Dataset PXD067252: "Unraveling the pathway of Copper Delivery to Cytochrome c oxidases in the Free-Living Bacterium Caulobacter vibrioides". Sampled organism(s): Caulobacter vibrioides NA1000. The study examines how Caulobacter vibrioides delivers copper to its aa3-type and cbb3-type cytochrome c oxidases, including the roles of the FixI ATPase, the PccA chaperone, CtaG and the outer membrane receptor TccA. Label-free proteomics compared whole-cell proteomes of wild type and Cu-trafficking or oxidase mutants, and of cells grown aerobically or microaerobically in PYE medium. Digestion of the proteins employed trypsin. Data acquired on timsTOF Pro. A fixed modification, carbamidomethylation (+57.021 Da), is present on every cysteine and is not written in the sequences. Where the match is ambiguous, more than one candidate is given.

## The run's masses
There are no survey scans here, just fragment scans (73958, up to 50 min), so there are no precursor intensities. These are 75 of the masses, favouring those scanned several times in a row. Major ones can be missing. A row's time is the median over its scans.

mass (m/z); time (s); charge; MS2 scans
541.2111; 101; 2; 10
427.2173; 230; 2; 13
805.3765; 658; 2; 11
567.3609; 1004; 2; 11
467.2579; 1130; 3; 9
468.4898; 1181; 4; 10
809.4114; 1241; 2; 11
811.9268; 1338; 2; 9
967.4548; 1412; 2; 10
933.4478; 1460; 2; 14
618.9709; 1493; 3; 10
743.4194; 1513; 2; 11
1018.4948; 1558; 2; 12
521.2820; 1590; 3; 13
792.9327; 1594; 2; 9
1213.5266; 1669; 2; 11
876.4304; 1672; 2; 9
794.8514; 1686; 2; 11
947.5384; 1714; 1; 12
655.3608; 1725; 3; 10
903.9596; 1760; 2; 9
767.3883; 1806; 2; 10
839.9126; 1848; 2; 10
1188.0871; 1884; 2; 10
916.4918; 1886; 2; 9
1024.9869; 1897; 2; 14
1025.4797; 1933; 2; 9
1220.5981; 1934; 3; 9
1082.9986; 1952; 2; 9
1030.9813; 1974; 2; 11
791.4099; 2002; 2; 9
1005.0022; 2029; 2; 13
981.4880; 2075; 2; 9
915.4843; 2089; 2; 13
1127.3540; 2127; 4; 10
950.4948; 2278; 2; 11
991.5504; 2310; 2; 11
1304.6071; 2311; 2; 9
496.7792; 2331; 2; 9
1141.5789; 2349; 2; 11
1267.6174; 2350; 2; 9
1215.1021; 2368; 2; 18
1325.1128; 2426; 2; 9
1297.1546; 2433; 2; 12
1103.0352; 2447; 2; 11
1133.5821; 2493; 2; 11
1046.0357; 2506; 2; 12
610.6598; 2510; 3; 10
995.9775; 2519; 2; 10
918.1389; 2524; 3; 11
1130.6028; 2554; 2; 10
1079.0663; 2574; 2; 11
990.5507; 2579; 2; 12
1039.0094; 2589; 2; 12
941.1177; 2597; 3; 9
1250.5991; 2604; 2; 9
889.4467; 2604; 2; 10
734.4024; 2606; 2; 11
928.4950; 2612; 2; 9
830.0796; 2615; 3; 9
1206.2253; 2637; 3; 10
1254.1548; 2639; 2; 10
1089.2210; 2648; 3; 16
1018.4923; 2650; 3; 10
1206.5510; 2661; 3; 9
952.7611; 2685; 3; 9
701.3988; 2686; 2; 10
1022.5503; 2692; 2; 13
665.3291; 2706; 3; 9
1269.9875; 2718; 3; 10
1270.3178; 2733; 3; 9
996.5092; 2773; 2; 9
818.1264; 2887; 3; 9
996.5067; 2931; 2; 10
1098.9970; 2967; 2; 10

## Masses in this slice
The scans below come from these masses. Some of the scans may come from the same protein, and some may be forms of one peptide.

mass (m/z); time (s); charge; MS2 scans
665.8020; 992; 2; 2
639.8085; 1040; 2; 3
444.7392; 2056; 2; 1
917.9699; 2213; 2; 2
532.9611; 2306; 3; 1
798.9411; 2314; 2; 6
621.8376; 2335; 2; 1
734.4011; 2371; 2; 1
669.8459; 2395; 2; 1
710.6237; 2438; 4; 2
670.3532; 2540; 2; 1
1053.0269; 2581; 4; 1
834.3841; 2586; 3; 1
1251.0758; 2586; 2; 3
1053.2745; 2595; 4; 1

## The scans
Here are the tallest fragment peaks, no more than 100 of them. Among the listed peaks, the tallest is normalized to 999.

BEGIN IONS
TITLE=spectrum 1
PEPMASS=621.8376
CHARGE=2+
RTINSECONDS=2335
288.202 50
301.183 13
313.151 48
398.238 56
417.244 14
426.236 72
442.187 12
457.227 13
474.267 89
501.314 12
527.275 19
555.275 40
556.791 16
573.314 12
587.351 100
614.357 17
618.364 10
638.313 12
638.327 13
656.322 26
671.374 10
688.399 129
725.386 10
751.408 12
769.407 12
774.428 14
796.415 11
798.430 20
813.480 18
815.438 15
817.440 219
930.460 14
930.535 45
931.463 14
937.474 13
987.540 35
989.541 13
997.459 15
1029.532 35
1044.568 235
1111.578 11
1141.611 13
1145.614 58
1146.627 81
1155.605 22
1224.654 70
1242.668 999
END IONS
Interpreted peaks:
- 1242.67: parent
- 1044.57: y10
- 817.44: y7
- 688.40: y6
- 587.35: y5
- 474.27: y4
- 1146.63: y11 iso1
- 426.24: b5
- 1145.61: y11
- 398.24: a5
- 288.20: y2
- 313.15: b4
- 930.54: y8
- 555.28: b6
- 987.54: y9
- 656.32: b7
- 417.24: y3
- 937.47: b10-H2O
- 769.41: b8
- 573.31: y11(2+)
- 638.31: b7-H2O
- 751.41: b8-H2O
- 671.37: y6-NH3
Best hit: PTGGIETLGELR (confident, 99%)
Source protein: L-lysine 6-oxidase (CCNA_00591, A0A0H3C436)

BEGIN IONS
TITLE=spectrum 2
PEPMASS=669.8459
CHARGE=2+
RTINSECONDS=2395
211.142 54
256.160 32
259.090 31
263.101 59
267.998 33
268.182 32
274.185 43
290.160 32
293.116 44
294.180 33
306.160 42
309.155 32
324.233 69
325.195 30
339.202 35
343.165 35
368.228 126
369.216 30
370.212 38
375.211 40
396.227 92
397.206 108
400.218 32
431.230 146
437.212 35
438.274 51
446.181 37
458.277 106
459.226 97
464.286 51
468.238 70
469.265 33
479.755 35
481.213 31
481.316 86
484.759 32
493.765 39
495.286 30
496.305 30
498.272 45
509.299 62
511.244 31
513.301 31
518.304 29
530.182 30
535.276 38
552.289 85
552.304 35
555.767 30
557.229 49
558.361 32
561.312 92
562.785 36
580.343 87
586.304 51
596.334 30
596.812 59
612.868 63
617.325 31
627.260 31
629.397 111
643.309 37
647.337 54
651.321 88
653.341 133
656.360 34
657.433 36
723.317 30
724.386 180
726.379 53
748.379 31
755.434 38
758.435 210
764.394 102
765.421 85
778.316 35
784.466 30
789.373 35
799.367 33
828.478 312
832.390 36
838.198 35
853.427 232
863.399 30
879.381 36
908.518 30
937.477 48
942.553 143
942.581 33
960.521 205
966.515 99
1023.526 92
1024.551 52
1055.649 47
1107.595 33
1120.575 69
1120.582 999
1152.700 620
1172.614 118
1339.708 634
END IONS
Interpreted peaks:
- 1120.58: y10
- 853.43: y7
- 724.39: y6
- 653.34: y5
- 397.21: int(PGIE)
- 966.52: y8
- 1023.53: y9
- 552.29: y4
- 306.16: y2
- 535.28: y4-NH3
- 339.20: int(APGI)
Best hit: FAPGIEATFVMR (confident, 99%)
Source protein: L-lysine 6-oxidase (CCNA_00591, A0A0H3C436)
Further peaks fit a co-eluting peptide: GGAPLLAEAAIGAVK, charge 2, m/z 669.39; its peaks: b5 396.23, y6 558.36, b7 580.34, y7 629.40, y11 1055.65, y12 1152.70

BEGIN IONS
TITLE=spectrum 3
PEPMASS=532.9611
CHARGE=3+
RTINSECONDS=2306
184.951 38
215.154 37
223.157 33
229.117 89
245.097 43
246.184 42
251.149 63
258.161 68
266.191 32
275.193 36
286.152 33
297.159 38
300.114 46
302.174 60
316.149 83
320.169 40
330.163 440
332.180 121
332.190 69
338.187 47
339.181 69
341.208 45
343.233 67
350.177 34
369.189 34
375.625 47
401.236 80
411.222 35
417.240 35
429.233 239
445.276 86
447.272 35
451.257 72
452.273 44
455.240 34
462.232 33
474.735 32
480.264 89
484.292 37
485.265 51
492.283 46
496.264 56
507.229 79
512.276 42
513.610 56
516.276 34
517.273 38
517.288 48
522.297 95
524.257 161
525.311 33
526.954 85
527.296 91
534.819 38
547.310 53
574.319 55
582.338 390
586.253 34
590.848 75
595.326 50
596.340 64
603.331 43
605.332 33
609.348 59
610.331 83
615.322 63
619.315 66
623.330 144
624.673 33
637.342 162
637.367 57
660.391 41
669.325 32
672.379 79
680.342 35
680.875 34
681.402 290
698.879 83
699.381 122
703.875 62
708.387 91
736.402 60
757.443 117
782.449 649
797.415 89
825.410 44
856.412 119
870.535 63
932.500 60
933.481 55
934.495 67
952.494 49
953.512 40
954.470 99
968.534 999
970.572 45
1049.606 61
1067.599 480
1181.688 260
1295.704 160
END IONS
Interpreted peaks:
- 968.53: y8
- 782.45: y7
- 1067.60: y9
- 330.16: int(TDI)
- 582.34: y5
- 681.40: y6
- 429.23: int(VTDI)
- 524.26: int(WTVH)
- 1295.70: y11
- 699.38: y12(2+) iso1
- 527.30: parent-NH3(3+)
- 797.42: b7-H2O
- 445.28: y4
- 526.95: parent-H2O(3+)
- 316.15: int(VTD)
- 698.88: y12(2+)
- 590.85: y10(2+)
- 332.19: y3
- 1049.61: y9-H2O
- 302.17: b3
- 341.21: y6(2+)
- 512.28: b5-H2O
Best hit: TVTDIVWTVHLANK (confident, 99%)
Source protein: L-lysine 6-oxidase (CCNA_00591, A0A0H3C436)

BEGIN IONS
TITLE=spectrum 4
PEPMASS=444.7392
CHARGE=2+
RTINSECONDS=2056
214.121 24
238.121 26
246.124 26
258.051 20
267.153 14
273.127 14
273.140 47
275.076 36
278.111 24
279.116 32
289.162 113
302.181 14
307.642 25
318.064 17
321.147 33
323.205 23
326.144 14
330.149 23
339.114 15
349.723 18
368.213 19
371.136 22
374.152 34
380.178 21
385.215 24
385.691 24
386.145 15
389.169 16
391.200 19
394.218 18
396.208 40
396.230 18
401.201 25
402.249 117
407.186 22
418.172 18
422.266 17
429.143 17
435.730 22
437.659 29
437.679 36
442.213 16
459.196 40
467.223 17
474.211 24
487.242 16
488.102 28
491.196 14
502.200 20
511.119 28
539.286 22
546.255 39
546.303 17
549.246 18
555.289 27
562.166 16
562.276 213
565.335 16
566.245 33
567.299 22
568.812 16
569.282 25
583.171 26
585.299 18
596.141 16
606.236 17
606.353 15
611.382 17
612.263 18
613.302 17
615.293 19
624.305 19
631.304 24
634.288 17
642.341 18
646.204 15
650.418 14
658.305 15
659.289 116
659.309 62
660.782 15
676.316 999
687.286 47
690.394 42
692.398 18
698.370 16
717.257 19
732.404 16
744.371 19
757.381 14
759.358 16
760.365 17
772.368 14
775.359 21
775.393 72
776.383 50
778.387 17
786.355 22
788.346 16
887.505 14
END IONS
Interpreted peaks:
- 676.32: y6
- 562.28: y5
- 402.25: y4
- 659.29: y6-NH3
- 289.16: y3
- 775.39: y7
- 374.15: int(VNC)
- 214.12: int(VN)
- 385.22: y4-NH3
- 330.15: y6-NH3(2+)
- 435.73: parent-H2O(2+)
- 487.24: b4
- 273.13: y5-NH3(2+)
Best hit: LVNCLGGR (confident, 99%)
Source protein: L-lysine 6-oxidase (CCNA_00591, A0A0H3C436)

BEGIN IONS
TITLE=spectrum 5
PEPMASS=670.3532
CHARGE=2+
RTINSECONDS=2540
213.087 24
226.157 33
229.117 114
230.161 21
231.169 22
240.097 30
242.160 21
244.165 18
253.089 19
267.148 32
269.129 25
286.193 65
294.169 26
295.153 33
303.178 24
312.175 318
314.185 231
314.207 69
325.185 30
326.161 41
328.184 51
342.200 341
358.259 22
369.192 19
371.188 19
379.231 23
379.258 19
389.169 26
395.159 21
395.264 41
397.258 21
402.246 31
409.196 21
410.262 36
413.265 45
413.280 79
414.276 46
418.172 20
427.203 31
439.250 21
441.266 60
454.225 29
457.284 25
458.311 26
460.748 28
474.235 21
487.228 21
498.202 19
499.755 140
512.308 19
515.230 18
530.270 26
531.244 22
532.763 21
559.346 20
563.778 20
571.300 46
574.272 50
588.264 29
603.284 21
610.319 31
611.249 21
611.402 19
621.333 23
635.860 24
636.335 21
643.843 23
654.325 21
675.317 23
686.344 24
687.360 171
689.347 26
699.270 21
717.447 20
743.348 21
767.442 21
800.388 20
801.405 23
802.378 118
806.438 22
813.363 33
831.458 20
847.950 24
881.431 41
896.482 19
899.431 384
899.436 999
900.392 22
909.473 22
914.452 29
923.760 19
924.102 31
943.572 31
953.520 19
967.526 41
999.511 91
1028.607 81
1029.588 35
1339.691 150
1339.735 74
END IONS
Interpreted peaks:
- 899.44: y7
- 342.20: b3
- 312.18: y2
- 687.36: y5
- 1339.69: parent
- 499.76: y8(2+)
- 802.38: y6
- 229.12: b2
- 314.21: a3
- 441.27: b4
- 328.18: int(DLV)
- 574.27: y4
- 881.43: y7-H2O
- 295.15: y2-NH3
- 427.20: y3
- 588.26: int(PDLFD)
- 294.17: y2-H2O
- 213.09: int(PD)
- 409.20: y3-H2O
Best hit: LDLVPDLFDHR (confident, 99%)
Source protein: L-lysine 6-oxidase (CCNA_00591, A0A0H3C436)

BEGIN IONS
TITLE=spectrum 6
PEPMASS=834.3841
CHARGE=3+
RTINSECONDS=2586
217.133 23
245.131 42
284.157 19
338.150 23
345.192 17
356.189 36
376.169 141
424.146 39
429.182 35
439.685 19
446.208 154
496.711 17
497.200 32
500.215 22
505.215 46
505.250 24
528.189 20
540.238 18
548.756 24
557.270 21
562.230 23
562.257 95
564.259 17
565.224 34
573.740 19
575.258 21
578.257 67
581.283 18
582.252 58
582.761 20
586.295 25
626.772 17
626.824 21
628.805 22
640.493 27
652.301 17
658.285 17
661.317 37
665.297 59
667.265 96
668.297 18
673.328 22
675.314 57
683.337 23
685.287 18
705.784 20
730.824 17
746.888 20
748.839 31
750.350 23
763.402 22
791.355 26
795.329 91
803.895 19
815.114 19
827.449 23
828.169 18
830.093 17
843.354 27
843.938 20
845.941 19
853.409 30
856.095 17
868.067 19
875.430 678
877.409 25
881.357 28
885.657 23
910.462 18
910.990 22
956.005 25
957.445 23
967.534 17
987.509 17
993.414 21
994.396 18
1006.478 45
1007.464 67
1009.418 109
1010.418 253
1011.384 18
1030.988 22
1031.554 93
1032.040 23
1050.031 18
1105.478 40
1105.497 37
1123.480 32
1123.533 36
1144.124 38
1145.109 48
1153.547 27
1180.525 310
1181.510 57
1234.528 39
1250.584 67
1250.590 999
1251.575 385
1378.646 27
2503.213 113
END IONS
Interpreted peaks:
- 1250.59: y12
- 875.43: y9
- 1251.58: b12
- 1180.53: b11
- 1010.42: b9
- 376.17: int(PFM)
- 667.27: b6
- 795.33: b7
- 578.26: y6
- 665.30: y7
- 1006.48: y10
- 245.13: int(PF)
- 424.15: b4-NH3
- 1234.53: b12-NH3
- 1105.50: b10-H2O
- 661.32: y13(2+)
- 1123.48: b10
- 1153.55: y11
- 1378.65: y14
- 683.34: int(PEQTNI)
- 217.13: int(PF-CO)
- 1030.99: y20(2+)
- 652.30: y13-H2O(2+)
Best hit: DPNNPEQTNIGAPFMPLSMGDAGK (confident, 99%)
Source protein: L-lysine 6-oxidase (CCNA_00591, A0A0H3C436)

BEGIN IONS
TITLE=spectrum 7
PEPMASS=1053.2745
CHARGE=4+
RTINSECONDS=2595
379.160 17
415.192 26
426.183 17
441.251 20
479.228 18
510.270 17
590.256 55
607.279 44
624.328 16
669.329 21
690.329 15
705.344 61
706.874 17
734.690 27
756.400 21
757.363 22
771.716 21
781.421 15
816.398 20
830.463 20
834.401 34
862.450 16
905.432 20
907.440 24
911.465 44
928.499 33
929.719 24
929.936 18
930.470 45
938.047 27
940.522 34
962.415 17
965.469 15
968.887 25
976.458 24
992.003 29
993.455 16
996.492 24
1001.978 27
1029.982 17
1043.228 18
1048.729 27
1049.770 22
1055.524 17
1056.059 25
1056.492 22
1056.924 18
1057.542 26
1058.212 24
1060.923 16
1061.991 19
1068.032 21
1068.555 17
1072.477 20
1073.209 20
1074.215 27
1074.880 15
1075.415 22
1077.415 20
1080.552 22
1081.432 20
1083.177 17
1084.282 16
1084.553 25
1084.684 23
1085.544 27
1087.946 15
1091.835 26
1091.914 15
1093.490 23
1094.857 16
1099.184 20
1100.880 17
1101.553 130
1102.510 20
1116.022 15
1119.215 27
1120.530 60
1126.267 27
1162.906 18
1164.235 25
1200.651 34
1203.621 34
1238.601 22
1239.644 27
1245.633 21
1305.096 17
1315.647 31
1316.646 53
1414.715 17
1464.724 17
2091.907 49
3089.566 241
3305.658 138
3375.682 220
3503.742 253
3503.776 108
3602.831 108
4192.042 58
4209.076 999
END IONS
Interpreted peaks:
- 4209.08: parent
- 3503.74: y33
- 3089.57: y29
- 3375.68: y32
- 3602.83: y34
- 1120.53: b10
- 590.26: b5-NH3
- 607.28: b5
- 911.47: y26(3+)
- 834.40: b7
- 415.19: int(QASQ)
- 1102.51: b10-H2O
- 816.40: b7-H2O
- 905.43: b8
- 1073.21: y30(3+)
- 379.16: int(YSQ)
- 1414.72: y27-NH3(2+)
Best hit: LDYSQVQASQPFLTVGYIPMHPGPDGIRPAPMEPGDVTK as its M+1 isotope (doubtful, 25%)
Source protein: L-lysine 6-oxidase (CCNA_00591, A0A0H3C436), if the peptide is right

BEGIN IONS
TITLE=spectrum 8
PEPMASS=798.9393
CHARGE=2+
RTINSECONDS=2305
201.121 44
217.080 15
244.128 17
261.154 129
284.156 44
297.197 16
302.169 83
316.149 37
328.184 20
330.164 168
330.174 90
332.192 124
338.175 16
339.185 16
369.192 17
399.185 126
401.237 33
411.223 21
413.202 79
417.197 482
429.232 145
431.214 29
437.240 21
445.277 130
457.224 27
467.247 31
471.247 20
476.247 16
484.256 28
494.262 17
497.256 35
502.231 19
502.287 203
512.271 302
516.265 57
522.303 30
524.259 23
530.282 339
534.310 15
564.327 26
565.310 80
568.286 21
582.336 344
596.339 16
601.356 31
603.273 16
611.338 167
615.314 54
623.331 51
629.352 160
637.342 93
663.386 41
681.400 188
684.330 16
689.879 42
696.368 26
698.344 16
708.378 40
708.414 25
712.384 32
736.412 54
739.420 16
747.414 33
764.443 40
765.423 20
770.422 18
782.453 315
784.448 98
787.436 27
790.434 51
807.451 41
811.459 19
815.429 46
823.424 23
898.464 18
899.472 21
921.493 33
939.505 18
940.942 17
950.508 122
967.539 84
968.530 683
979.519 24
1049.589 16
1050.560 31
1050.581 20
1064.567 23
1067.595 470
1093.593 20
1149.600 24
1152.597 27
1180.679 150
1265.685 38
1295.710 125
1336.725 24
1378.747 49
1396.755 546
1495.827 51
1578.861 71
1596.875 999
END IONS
Same neutral mass as scan 3, in a different charge state and at about the same time. Recurring here: that scan's y3, y4, y5, y6, y7, y8, y9 and y11.
Interpreted peaks:
- 1596.88: parent
- 968.53: y8
- 1396.76: y12
- 417.20: b4
- 1067.60: y9
- 582.34: y5
- 530.28: b5
- 782.45: y7
- 512.27: b5-H2O
- 502.29: a5
- 681.40: y6
- 330.16: int(TDI)
- 611.34: b6-H2O
- 629.35: b6
- 1180.68: y10
- 429.23: int(VTDI)
- 445.28: y4
- 261.15: y2
- 399.19: b4-H2O
- 1295.71: y11
- 332.19: y3
- 950.51: y8-H2O
- 302.17: b3
- 565.31: y5-NH3
- 1495.83: y13
- 790.43: parent-NH3(2+)
- 1378.75: y12-H2O
- 815.43: b7
- 201.12: b2
- 284.16: b3-H2O
- 689.88: y12-H2O(2+)
- 764.44: y7-H2O
- 1265.69: b11
- 316.15: int(VTD)
- 601.36: a6
- 787.44: a7
- 1152.60: b10
- 1336.73: b12
- 524.26: int(WTVH)
- 328.18: int(DIV)
- 1050.58: y9-NH3
- 765.42: y7-NH3
- 898.46: b8-H2O
- 244.13: y2-NH3
- 1049.59: y9-H2O
- 739.42: y13-H2O(2+)
- 534.31: y9(2+)
- 217.08: int(TD)
Best hit: TVTDIVWTVHLANK (confident, 99%)
Source protein: L-lysine 6-oxidase (CCNA_00591, A0A0H3C436)

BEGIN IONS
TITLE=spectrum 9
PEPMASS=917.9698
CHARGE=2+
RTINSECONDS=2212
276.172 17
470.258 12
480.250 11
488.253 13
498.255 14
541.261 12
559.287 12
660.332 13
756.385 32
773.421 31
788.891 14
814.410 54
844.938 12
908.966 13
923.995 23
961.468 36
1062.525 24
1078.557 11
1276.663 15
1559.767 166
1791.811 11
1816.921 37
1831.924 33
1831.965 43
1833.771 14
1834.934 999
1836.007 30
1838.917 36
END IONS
Interpreted peaks:
- 1834.93: parent
- 1559.77: y15
- 814.41: y8
- 961.47: y9
- 756.39: b7-NH3
- 773.42: b7
- 1062.53: y10
- 276.17: b2
- 1276.66: y12
- 498.26: int(PDATL)
- 908.97: parent-H2O(2+)
- 660.33: b6
- 488.25: b4
- 559.29: b5
- 1078.56: b10
Best hit: FKPDATLTFGPGEALDR (confident, 99%)
Source protein: L-lysine 6-oxidase (CCNA_00591, A0A0H3C436)

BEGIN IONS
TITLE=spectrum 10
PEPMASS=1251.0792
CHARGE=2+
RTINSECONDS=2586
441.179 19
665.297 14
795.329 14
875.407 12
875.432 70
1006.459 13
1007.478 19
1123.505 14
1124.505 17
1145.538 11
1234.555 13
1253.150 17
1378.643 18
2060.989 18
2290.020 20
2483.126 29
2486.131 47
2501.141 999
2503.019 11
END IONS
The same neutral mass as scan 6, at another charge and at about the same time. Recurring here: that scan's b7, b10, y7, y9, y10 and y14.
Interpreted peaks:
- 2501.14: parent
- 875.43: y9
- 441.18: b4
- 1378.64: y14
- 2060.99: y20
- 1124.51: b10 iso1
- 1123.51: b10
- 665.30: y7
- 795.33: b7
- 1234.56: b12-NH3
- 1006.46: y10
Best hit: DPNNPEQTNIGAPFMPLSMGDAGK (fairly confident, 90%)
Source protein: L-lysine 6-oxidase (CCNA_00591, A0A0H3C436)

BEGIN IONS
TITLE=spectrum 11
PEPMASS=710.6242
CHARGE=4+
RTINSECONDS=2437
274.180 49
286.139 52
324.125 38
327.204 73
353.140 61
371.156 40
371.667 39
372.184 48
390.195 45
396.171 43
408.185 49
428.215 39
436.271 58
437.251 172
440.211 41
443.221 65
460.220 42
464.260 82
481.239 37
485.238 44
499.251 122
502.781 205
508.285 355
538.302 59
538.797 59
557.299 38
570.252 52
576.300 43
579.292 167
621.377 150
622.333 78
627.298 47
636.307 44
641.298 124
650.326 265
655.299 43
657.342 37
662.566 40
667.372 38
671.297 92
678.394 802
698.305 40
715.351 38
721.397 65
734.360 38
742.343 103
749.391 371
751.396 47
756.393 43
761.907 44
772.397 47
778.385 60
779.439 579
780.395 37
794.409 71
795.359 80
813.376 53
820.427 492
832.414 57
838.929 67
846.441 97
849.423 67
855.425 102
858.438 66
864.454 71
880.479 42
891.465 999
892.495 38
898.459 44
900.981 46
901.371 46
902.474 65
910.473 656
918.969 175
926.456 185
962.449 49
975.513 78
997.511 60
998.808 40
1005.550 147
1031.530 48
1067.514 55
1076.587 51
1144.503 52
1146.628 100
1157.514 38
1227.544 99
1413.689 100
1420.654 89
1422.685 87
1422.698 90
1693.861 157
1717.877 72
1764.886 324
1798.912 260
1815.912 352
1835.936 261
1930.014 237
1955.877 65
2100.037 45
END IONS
Interpreted peaks:
- 891.47: b10
- 678.39: y6
- 910.47: y8
- 779.44: y7
- 820.43: b9
- 749.39: b8
- 508.29: y4
- 1764.89: y17
- 650.33: b7
- 1835.94: y18
- 1798.91: b20-H2O
- 1930.01: b21
- 502.78: b11(2+)
- 437.25: y3
- 579.29: b6
- 1693.86: y16
- 621.38: y5
- 1005.55: y9-H2O
- 1146.63: b13
- 464.26: b5
- 622.33: a7
- 327.20: b4
- 849.42: b19-H2O(2+)
- 838.93: y16-NH3(2+)
- 858.44: b19(2+)
- 721.40: a8
- 538.30: b12(2+)
- 286.14: int(DAV)
- 371.16: int(PGDT)
Best hit: AIAAHDAVAAIAAGDKPGDTIMTGLAYVR (confident, 99%)
Source protein: L-lysine 6-oxidase (CCNA_00591, A0A0H3C436)

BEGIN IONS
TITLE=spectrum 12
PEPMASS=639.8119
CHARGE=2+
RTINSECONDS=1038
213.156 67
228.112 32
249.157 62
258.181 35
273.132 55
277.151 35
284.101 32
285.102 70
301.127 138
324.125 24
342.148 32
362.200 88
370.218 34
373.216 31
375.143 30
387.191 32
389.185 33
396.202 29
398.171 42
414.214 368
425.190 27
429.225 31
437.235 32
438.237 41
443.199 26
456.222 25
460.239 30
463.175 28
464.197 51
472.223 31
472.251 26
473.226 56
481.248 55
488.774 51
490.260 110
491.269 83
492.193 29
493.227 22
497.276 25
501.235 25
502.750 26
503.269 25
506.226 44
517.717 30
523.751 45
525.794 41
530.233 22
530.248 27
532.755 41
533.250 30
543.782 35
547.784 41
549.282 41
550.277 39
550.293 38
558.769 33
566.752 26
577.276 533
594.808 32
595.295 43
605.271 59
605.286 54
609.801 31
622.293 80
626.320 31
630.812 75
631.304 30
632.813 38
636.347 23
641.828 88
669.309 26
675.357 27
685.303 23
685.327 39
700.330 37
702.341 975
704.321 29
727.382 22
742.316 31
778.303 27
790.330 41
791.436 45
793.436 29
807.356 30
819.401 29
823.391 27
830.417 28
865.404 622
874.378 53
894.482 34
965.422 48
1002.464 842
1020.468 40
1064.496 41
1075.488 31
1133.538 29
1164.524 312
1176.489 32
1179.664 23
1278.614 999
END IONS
Interpreted peaks:
- 1278.61: parent
- 702.34: y7
- 1002.46: y9
- 865.40: y8
- 577.28: b4
- 414.21: b3
- 301.13: int(YH)
- 490.26: y5
- 362.20: y4
- 630.81: parent-H2O(2+)
- 249.16: a2
- 473.23: y5-NH3
- 273.13: int(YH-CO)
- 605.29: y6
- 549.28: a4
- 277.15: b2
- 1075.49: b9
- 631.30: parent-NH3(2+)
- 396.20: b3-H2O
- 472.25: y5-H2O
- 566.75: b10(2+)
- 493.23: y9-NH3(2+)
Best hit: IYHYPDQTGGK (confident, 99%)
Source protein: L-lysine 6-oxidase (CCNA_00591, A0A0H3C436)

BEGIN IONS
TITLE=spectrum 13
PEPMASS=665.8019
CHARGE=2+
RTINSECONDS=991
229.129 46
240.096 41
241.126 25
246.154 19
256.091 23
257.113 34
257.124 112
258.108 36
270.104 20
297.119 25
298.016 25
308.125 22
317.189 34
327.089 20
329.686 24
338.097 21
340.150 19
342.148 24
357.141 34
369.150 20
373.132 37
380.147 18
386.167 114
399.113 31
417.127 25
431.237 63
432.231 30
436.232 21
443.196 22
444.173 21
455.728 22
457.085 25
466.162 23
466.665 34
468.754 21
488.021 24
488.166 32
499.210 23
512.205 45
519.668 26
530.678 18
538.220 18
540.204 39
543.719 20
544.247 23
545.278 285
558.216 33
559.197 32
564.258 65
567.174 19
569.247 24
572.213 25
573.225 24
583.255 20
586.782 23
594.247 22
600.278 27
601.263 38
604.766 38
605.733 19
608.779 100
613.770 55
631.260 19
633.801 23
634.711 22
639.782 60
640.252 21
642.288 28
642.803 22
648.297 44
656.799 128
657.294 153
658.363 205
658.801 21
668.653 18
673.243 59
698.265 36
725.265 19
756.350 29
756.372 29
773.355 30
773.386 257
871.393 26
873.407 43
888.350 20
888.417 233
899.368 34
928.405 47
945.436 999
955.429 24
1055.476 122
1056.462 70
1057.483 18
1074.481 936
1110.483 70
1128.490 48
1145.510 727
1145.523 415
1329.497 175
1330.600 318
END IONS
Interpreted peaks:
- 945.44: y9
- 1074.48: y10
- 1145.52: y11
- 1330.60: parent
- 545.28: y5
- 773.39: y7
- 888.42: y8
- 658.36: y6
- 657.29: parent-NH3(2+)
- 656.80: parent-H2O(2+)
- 386.17: b4
- 257.12: b3
- 608.78: y12(2+)
- 1056.46: y10-H2O
- 564.26: y11-H2O(2+)
- 431.24: y4
- 673.24: b7
- 1128.49: y11-NH3
- 928.41: y9-NH3
- 229.13: a3
- 240.10: b3-NH3
- 540.20: b6-H2O
- 373.13: int(AEGD)
- 258.11: int(AEG)
- 317.19: y3
- 558.22: b6
- 756.37: y7-NH3
- 871.39: y8-NH3
- 417.13: int(EGDD)
- 329.69: y6(2+)
- 246.15: y2
Best hit: NAAEGDDLNNAAR (confident, 99%)
Source protein: L-lysine 6-oxidase (CCNA_00591, A0A0H3C436)

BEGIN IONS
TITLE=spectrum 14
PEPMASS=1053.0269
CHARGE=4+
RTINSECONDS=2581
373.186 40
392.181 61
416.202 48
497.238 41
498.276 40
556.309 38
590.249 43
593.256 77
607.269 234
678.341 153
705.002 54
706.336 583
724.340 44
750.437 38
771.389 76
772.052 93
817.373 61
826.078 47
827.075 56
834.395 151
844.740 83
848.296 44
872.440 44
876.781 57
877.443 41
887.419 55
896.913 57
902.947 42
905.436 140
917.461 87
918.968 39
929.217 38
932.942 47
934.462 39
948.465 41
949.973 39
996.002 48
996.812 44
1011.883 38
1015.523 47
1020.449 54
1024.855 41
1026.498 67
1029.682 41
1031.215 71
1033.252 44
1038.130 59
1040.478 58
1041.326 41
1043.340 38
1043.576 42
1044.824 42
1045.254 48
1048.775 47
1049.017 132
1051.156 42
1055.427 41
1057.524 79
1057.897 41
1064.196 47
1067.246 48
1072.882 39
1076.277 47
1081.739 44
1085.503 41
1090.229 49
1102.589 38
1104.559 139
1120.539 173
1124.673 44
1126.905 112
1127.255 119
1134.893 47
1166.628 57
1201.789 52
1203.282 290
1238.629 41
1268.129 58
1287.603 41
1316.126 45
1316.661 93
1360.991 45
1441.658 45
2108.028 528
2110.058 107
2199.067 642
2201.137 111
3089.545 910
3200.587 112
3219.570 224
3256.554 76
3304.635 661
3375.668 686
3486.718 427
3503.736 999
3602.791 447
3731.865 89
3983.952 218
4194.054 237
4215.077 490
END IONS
Interpreted peaks:
- 3503.74: y33
- 3089.55: y29
- 3375.67: y32
- 3304.64: y31
- 2199.07: y21
- 706.34: b6
- 2108.03: b19
- 3602.79: y34
- 3486.72: y33-NH3
- 607.27: b5
- 3219.57: b30-NH3
- 1120.54: b10
- 678.34: a6
- 834.40: b7
- 905.44: b8
- 1049.02: parent-NH3(4+) iso1
- 3200.59: y30-NH3
- 917.46: y18(2+)
- 844.74: y24(3+)
- 771.39: y22(3+)
- 1026.50: y10-H2O
- 392.18: b3
- 817.37: b7-NH3
- 887.42: b8-H2O
- 1048.78: parent-NH3(4+)
- 590.25: b5-NH3
- 877.44: a8
- 373.19: y7(2+)
Best hit: LDYSQVQASQPFLTVGYIPMHPGPDGIRPAPMEPGDVTK (fairly confident, 90%)
Source protein: L-lysine 6-oxidase (CCNA_00591, A0A0H3C436)

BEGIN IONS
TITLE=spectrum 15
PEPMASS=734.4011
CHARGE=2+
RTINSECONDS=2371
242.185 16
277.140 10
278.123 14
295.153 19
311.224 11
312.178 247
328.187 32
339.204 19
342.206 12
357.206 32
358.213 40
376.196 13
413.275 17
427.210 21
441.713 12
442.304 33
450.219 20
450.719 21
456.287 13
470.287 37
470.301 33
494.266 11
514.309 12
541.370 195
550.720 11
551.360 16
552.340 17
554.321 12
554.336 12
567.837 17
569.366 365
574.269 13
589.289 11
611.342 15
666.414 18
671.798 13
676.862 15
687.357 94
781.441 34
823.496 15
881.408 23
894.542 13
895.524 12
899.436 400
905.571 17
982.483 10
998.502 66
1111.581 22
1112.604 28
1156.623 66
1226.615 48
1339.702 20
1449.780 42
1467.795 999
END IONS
Compared with scan 5, the neutral mass is about 128.10 Da heavier. Shared peaks include scan 5's y2, y3, y4, y5 and y7. Shifted by that mass: scan 5's b2 to 357.21 (b3 here), b3 to 470.30 (b4 here), b4 to 569.37 (b5 here).
Interpreted peaks:
- 1467.80: parent
- 899.44: y7
- 569.37: b5
- 312.18: y2
- 541.37: a5
- 687.36: y5
- 1156.62: b10
- 998.50: y8
- 1226.62: y10
- 781.44: b7
- 442.30: a4
- 470.30: b4
- 357.21: b3
- 328.19: int(DLV)
- 1111.58: y9
- 427.21: y3
- 450.72: y7(2+) iso1
- 1339.70: y11
- 450.22: y7(2+)
- 339.20: b3-H2O
- 295.15: y2-NH3
- 666.41: b6
- 552.34: b5-NH3
- 551.36: b5-H2O
- 242.19: b2
- 574.27: y4
- 894.54: b8
- 441.71: y7-NH3(2+)
Best hit: KLDLVPDLFDHR (confident, 99%)
Source protein: L-lysine 6-oxidase (CCNA_00591, A0A0H3C436)

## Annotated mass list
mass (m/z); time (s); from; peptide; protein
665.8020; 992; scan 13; NAAEGDDLNNAAR; L-lysine 6-oxidase (A0A0H3C436)
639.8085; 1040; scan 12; IYHYPDQTGGK; L-lysine 6-oxidase (A0A0H3C436)
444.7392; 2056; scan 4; LVNCLGGR; L-lysine 6-oxidase (A0A0H3C436)
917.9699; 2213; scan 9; FKPDATLTFGPGEALDR; L-lysine 6-oxidase (A0A0H3C436)
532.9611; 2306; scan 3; TVTDIVWTVHLANK; L-lysine 6-oxidase (A0A0H3C436)
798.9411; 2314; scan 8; TVTDIVWTVHLANK; L-lysine 6-oxidase (A0A0H3C436)
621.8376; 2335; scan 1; PTGGIETLGELR; L-lysine 6-oxidase (A0A0H3C436)
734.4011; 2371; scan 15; KLDLVPDLFDHR; L-lysine 6-oxidase (A0A0H3C436)
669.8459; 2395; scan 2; FAPGIEATFVMR; L-lysine 6-oxidase (A0A0H3C436)
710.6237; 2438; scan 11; AIAAHDAVAAIAAGDKPGDTIMTGLAYVR; L-lysine 6-oxidase (A0A0H3C436)
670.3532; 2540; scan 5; LDLVPDLFDHR; L-lysine 6-oxidase (A0A0H3C436)
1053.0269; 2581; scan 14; LDYSQVQASQPFLTVGYIPMHPGPDGIRPAPMEPGDVTK; L-lysine 6-oxidase (A0A0H3C436)
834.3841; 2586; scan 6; DPNNPEQTNIGAPFMPLSMGDAGK; L-lysine 6-oxidase (A0A0H3C436)
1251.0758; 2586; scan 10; DPNNPEQTNIGAPFMPLSMGDAGK; L-lysine 6-oxidase (A0A0H3C436)
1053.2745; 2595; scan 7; LDYSQVQASQPFLTVGYIPMHPGPDGIRPAPMEPGDVTK as its M+1 isotope (only a guess); L-lysine 6-oxidase (A0A0H3C436), if the peptide is right

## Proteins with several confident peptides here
- Scans 1, 2, 3, 4, 5, 6, 8, 9, 10, 11, 12, 13, 14 and 15: 12 peptides of L-lysine 6-oxidase (CCNA_00591, A0A0H3C436). These scans cover residues 82-92, 113-126, 154-166, 225-236, 339-350, 383-435, 456-472, 475-494 and 518-556 of its 687 residues. Scan 7 may belong here too.